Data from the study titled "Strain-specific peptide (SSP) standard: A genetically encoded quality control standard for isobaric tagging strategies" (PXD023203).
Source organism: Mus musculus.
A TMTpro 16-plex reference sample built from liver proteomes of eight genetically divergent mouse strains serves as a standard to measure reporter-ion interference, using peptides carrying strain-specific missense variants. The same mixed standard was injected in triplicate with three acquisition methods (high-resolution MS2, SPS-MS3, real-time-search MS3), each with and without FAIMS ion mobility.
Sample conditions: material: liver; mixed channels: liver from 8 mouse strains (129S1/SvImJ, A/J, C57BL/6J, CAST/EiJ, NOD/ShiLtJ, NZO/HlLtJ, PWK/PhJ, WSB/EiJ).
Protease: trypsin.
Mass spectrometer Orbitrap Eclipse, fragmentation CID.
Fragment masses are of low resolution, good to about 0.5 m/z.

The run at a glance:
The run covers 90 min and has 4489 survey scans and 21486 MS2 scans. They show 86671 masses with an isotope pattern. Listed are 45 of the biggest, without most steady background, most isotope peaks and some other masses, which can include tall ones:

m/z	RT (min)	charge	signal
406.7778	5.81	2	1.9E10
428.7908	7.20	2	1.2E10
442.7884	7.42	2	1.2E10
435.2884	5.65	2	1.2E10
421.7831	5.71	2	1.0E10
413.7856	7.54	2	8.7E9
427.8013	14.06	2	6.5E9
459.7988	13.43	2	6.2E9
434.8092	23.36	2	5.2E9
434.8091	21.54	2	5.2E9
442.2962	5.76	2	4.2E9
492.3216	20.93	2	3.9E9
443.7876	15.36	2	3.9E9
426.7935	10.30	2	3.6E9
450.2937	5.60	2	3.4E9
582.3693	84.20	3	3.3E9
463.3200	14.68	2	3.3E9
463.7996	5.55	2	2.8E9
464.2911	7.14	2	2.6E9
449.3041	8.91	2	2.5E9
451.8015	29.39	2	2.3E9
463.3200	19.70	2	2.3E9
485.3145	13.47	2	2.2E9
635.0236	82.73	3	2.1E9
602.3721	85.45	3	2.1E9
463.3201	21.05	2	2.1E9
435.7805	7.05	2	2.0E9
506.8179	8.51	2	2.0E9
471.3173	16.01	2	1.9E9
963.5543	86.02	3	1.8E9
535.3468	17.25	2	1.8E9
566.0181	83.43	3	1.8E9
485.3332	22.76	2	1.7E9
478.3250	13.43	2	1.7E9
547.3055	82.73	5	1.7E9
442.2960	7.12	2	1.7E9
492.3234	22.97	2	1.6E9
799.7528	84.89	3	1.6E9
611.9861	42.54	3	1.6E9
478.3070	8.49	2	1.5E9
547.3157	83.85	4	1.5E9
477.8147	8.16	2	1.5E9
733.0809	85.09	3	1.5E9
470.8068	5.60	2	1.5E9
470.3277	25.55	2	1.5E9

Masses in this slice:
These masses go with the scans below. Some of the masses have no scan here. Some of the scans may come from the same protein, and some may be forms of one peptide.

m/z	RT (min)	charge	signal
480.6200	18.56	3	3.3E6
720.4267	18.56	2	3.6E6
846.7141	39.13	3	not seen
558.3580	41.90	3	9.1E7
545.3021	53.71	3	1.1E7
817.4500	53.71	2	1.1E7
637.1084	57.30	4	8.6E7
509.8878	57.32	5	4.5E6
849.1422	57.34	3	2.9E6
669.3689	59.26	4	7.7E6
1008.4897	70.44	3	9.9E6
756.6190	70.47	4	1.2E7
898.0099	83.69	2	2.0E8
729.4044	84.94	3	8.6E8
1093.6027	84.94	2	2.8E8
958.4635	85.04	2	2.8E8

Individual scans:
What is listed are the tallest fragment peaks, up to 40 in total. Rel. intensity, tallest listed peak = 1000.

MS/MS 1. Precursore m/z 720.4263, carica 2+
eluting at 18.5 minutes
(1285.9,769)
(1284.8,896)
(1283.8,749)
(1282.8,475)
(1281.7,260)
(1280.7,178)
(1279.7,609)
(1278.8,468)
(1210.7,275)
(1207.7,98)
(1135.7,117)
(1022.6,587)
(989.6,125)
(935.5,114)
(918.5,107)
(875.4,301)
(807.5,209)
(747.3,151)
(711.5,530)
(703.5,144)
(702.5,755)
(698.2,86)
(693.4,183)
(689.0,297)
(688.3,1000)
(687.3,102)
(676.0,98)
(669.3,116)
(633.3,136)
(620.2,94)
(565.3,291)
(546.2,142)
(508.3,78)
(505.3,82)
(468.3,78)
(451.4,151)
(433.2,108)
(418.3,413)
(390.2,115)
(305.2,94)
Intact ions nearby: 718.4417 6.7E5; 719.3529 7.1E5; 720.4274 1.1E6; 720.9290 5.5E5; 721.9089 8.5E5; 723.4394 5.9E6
Leading candidate: [+304.2071]-LSQNQGGK[+304.2071] (confidence 99%)
Peak identities: y1 = 451.4 | y2 = 508.3 | y3 = 565.3 | y4 = 693.4 | y5 = 807.5 | y6 = 935.5 | y6^2 = 468.3 | y7 = 1022.6 | b1 = 418.3 | b2 = 505.3 | b3 = 633.3 | b4 = 747.3 | b5 = 875.4 | b7 = 989.6 | y1-H2O = 433.2 | y6-NH3 = 918.5 | a1 = 390.2 | prec-H2O^2 = 711.5

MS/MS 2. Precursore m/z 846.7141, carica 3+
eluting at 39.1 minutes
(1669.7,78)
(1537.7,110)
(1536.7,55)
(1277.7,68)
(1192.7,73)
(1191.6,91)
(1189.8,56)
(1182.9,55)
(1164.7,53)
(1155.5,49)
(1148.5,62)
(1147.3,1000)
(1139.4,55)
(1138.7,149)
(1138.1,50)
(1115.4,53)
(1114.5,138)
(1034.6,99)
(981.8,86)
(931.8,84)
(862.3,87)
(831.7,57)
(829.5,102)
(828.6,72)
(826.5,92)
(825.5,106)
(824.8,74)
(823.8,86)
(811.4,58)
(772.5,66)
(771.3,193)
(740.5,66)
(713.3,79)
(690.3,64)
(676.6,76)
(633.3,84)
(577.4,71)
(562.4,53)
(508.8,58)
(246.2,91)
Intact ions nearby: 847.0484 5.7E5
Leading candidate: [+304.2071]-EQAGGDATENFEDVGHS[+27.9949]TDAR (confidence 50%) / [+304.2071]-EQAGGDATENFEDVGHST[+27.9949]DAR (confidence 40%)
The peaks do not settle the modification site.
Peak identities (first sequence): y2 = 246.2 | y5 = 577.4 | y7 = 771.3 | y10 = 1114.5 | b2 = 562.4 | b3 = 633.3 | b4 = 690.3 | b6 = 862.3 | b8 = 1034.6 | b10 = 1277.7 | b16^2 = 981.8 | b19^2 = 1147.3 | b20^2 = 1182.9 | b12-NH3 = 1536.7 | b19-H2O^2 = 1138.1 | y10 M+1 = 1115.4

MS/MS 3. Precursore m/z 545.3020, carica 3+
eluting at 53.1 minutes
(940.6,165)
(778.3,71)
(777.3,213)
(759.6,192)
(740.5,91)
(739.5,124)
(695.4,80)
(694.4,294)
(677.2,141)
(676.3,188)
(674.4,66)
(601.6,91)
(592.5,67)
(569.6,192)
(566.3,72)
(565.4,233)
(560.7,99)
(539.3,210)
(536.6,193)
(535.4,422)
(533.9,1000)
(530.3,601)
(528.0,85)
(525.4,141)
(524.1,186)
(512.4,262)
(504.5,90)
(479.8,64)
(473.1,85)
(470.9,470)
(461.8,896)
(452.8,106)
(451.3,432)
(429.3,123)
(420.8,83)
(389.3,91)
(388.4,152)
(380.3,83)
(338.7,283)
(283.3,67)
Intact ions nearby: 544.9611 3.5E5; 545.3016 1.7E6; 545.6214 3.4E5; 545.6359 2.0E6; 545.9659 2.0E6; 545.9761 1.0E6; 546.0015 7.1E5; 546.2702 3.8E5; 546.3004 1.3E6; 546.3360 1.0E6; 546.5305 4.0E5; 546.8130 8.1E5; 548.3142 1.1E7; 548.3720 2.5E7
Leading candidate: [+304.2071]-LEETYT[+27.9949]NK[+304.2071] (confidence 90%)
Peak identities: y1 = 451.3 | y2 = 565.4 | y2^2 = 283.3 | y3 = 694.4 | y4^2 = 429.3 | y5^2 = 479.8 | b4 = 777.3 | b5 = 940.6 | b5^2 = 470.9 | b6^2 = 535.4 | b7^2 = 592.5 | b4-H2O^2 = 380.3 | b5-H2O^2 = 461.8 | b3 or y3-H2O = 676.3 | prec-H2O^3 = 539.3 | y2 M+1 = 566.3 | y3 M+1 = 695.4 | b4 M+1 = 778.3

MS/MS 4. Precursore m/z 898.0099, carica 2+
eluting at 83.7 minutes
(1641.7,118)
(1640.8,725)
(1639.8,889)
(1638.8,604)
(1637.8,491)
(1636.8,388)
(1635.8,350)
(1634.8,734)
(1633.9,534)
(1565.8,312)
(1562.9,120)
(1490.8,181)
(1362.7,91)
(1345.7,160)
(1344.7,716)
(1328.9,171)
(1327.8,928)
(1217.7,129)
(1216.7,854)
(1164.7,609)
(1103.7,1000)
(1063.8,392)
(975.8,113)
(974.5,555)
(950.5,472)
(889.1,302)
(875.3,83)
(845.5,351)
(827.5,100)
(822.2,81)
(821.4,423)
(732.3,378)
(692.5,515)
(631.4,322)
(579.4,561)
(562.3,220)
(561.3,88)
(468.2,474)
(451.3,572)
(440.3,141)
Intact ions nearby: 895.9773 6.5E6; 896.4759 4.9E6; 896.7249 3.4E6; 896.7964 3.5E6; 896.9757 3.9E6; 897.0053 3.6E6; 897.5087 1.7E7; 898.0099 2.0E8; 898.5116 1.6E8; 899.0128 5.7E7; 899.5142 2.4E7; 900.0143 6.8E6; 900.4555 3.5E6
Leading candidate: [+304.2071]-YYTLEEIQK[+304.2071] (confidence 99%)
Peak identities: y1 = 451.3 | y2 = 579.4 | y3 = 692.5 | y4 = 821.4 | y5 = 950.5 | y6 = 1063.8 | y7 = 1164.7 | y8 = 1327.8 | b1 = 468.2 | b2 = 631.4 | b3 = 732.3 | b4 = 845.5 | b5 = 974.5 | b7 = 1216.7 | b8 = 1344.7 | y2-H2O = 561.3 | y2-NH3 = 562.3 | b4-H2O = 827.5 | a1 = 440.3 | prec-H2O^2 = 889.1 | y4 M+1 = 822.2 | b7 M+1 = 1217.7 | y8 M+1 = 1328.9 | b8 M+1 = 1345.7

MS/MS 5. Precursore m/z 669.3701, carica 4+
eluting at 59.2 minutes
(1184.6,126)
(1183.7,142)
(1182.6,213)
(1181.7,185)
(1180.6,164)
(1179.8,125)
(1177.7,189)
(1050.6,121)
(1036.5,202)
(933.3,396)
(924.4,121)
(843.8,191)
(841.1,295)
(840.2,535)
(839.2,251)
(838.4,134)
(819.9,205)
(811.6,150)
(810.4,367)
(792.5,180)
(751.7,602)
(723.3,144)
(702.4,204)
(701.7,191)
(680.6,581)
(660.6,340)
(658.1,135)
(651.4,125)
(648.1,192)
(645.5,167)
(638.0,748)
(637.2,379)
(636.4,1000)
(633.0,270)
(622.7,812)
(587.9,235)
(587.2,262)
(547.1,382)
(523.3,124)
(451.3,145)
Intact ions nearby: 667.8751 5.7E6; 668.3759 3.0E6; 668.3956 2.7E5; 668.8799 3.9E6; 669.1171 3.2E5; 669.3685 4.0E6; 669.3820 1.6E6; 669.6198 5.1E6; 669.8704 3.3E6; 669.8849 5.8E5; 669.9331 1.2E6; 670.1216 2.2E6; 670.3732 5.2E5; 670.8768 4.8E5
Leading candidate: [+304.2071]-AFLSSPEHVNRPINGN[+0.9840]GK[+304.2071]Q (confidence 70%) / [+304.2071]-AFLSSPEHVNRPIN[+0.9840]GNGK[+304.2071]Q (confidence 15%) / [+304.2071]-AFLSSPEHVN[+0.9840]RPINGNGK[+304.2071]Q (confidence 5%)
The peaks do not settle the modification site.
Peak identities (first sequence): y10^2 = 701.7 | y11^2 = 751.7 | y12^2 = 819.9 | y12^3 = 547.1 | y14^2 = 933.3 | y15^3 = 651.4 | b2 = 523.3 | b4 = 723.3 | b5 = 810.4 | b7 = 1036.5 | b5-H2O = 792.5 | y3 or b3 = 636.4 | y16^3 or b16^3 = 680.6 | b5 M+1 = 811.6

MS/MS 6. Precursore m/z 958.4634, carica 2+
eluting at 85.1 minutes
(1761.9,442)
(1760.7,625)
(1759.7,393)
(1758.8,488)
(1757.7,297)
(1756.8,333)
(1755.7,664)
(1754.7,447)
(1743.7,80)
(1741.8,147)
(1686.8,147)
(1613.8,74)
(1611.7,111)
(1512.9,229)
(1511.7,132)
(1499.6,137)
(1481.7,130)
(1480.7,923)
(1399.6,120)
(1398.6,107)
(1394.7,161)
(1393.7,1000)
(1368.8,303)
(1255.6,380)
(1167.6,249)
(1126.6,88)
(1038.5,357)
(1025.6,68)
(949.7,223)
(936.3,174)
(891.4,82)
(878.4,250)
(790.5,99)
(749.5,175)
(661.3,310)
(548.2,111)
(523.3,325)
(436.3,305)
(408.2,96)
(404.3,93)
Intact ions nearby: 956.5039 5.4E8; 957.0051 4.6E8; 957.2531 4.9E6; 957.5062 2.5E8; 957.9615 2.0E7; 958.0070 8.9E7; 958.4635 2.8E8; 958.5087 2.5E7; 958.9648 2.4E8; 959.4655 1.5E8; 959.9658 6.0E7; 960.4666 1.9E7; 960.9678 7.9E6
Leading candidate: [+304.2071]-MSPEEFTEIMNQR (confidence 99%)
Peak identities: y4 = 548.2 | y5 = 661.3 | y6 = 790.5 | y7 = 891.4 | y8 = 1038.5 | y9 = 1167.6 | y11 = 1393.7 | y12 = 1480.7 | b1 = 436.3 | b2 = 523.3 | b4 = 749.5 | b5 = 878.4 | b6 = 1025.6 | b7 = 1126.6 | b8 = 1255.6 | b9 = 1368.8 | b10 = 1499.6 | b11 = 1613.8 | b12 = 1741.8 | a1 = 408.2 | prec-H2O^2 = 949.7 | y11 M+1 = 1394.7

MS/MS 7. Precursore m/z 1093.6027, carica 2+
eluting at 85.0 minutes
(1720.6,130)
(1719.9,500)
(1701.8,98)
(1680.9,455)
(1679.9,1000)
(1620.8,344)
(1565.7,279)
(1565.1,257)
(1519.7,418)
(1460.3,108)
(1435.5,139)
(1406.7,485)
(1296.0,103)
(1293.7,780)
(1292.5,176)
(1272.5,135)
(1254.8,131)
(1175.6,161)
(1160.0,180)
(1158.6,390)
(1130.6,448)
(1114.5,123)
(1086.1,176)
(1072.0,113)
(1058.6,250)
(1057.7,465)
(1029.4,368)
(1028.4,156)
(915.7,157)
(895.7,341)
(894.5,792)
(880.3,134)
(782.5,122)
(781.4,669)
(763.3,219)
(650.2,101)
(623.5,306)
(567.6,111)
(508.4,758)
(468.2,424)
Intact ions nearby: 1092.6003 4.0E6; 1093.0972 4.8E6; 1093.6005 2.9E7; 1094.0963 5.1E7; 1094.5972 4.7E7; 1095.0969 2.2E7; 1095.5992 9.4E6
Leading candidate: [+304.2071]-YVTLIYTNYENGK[+304.2071] (confidence 99%)
Peak identities: y2 = 508.4 | y6 = 1028.4 | y8 = 1292.5 | b1 = 468.2 | b4 = 781.4 | b5 = 894.5 | b6 = 1057.7 | b7 = 1158.6 | b8 = 1272.5 | b9 = 1435.5 | y12-NH3 = 1701.8 | b3-H2O = 650.2 | b4-H2O = 763.3 | b8-H2O = 1254.8 | b4 M+1 = 782.5 | b5 M+1 = 895.7 | b6 M+1 = 1058.6

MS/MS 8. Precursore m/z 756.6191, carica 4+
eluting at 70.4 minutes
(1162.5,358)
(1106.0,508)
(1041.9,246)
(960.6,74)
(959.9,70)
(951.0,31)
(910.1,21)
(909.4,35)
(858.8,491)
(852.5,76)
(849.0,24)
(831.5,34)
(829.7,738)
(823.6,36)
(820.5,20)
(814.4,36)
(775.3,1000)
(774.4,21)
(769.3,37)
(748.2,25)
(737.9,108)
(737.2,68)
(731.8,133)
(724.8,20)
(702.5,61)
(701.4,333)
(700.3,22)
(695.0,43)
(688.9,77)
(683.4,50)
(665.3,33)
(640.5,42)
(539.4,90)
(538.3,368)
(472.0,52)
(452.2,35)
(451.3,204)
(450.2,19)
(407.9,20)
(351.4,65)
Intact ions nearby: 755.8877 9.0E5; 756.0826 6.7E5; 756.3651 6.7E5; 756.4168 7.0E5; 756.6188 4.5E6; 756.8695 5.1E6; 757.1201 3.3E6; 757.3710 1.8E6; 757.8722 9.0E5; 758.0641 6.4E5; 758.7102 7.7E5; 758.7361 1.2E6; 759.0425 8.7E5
Leading candidate: [+304.2071]-EQEMGDDLDQHTNTYQIYSK[+304.2071] (confidence 90%)
Peak identities: y1 = 451.3 | y2 = 538.3 | y3 = 701.4 | y3^2 = 351.4 | y4 = 814.4 | y5^2 = 472.0 | b12^2 = 852.5 | b13^2 = 909.4 | b14^2 = 959.9 | b15^2 = 1041.9 | b16^2 = 1106.0 | b17^2 = 1162.5 | y3-H2O = 683.4 | b14-H2O^2 = 951.0 | y1 M+1 = 452.2 | y2 M+1 = 539.4 | y3 M+1 = 702.5

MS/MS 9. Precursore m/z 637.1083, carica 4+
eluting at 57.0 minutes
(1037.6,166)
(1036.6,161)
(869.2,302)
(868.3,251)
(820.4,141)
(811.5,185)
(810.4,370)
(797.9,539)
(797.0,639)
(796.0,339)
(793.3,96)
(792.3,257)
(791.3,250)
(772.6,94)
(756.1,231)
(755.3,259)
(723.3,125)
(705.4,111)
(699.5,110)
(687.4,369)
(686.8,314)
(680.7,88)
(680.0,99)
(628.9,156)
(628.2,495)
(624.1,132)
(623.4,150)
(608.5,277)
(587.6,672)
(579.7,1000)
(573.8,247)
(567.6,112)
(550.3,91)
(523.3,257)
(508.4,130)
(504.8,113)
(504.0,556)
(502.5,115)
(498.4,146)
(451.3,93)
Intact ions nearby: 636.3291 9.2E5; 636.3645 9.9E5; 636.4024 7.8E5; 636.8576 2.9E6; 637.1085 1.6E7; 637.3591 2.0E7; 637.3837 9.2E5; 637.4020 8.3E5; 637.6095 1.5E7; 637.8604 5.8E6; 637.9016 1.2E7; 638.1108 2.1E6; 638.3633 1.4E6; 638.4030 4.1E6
Leading candidate: [+304.2071]-AFLSSPEHVNRPINGNGK[+304.2071] (confidence 99%)
Peak identities: y1 = 451.3 | y2 = 508.4 | y7^2 = 502.5 | y10^2 = 686.8 | y11^2 = 755.3 | y11^3 = 504.0 | b2 = 523.3 | b4 = 723.3 | b5 = 810.4 | b7 = 1036.6 | b8^2 = 587.6 | b4-H2O = 705.4 | y14^3 or a3 = 608.5 | b12^2 or y12^2 = 820.4 | b5 M+1 = 811.5

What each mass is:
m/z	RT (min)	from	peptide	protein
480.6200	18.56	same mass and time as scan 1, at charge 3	[+304.2071]-LSQNQGGK[+304.2071]	Gstp1 (or a close relative)
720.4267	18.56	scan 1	[+304.2071]-LSQNQGGK[+304.2071]	Gstp1 (or a close relative)
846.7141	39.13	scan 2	[+304.2071]-EQAGGDATENFEDVGHS[+27.9949]TDAR (site uncertain)	Cyb5a
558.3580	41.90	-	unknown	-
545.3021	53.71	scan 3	[+304.2071]-LEETYT[+27.9949]NK[+304.2071]	Hmgcs2
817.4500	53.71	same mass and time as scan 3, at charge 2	[+304.2071]-LEETYT[+27.9949]NK[+304.2071]	Hmgcs2
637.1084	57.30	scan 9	[+304.2071]-AFLSSPEHVNRPINGNGK[+304.2071]	Gstp1 (or a close relative)
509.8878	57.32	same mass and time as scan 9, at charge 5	[+304.2071]-AFLSSPEHVNRPINGNGK[+304.2071]	Gstp1 (or a close relative)
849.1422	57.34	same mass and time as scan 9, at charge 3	[+304.2071]-AFLSSPEHVNRPINGNGK[+304.2071]	Gstp1 (or a close relative)
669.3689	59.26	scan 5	[+304.2071]-AFLSSPEHVNRPINGN[+0.9840]GK[+304.2071]Q (site uncertain)	Gstp1 (or a close relative)
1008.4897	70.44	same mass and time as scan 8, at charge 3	[+304.2071]-EQEMGDDLDQHTNTYQIYSK[+304.2071]	Gm4952
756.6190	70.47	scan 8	[+304.2071]-EQEMGDDLDQHTNTYQIYSK[+304.2071]	Gm4952
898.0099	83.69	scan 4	[+304.2071]-YYTLEEIQK[+304.2071]	Cyb5a
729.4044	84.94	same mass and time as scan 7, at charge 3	[+304.2071]-YVTLIYTNYENGK[+304.2071]	Gstp1
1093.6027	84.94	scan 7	[+304.2071]-YVTLIYTNYENGK[+304.2071]	Gstp1
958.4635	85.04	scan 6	[+304.2071]-MSPEEFTEIMNQR	Hmgcs2

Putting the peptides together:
- Scans 1, 5, 7 and 9: 4 peptides of Glutathione S-transferase P 1 (Gstp1, P19157). These scans cover residues 104-116, 134-141 and 192-210 of its 210 residues. 3 of the peptides could also come from a close relative.
- Scans 2 and 4: 2 peptides of Cytochrome b5 (Cyb5a, P56395). These scans cover residues 11-19 and 53-73 of its 134 residues.
- Scans 3 and 6: 2 peptides of Hydroxymethylglutaryl-CoA synthase, mitochondrial (Hmgcs2, P54869). These scans cover residues 343-350 and 455-467 of its 508 residues.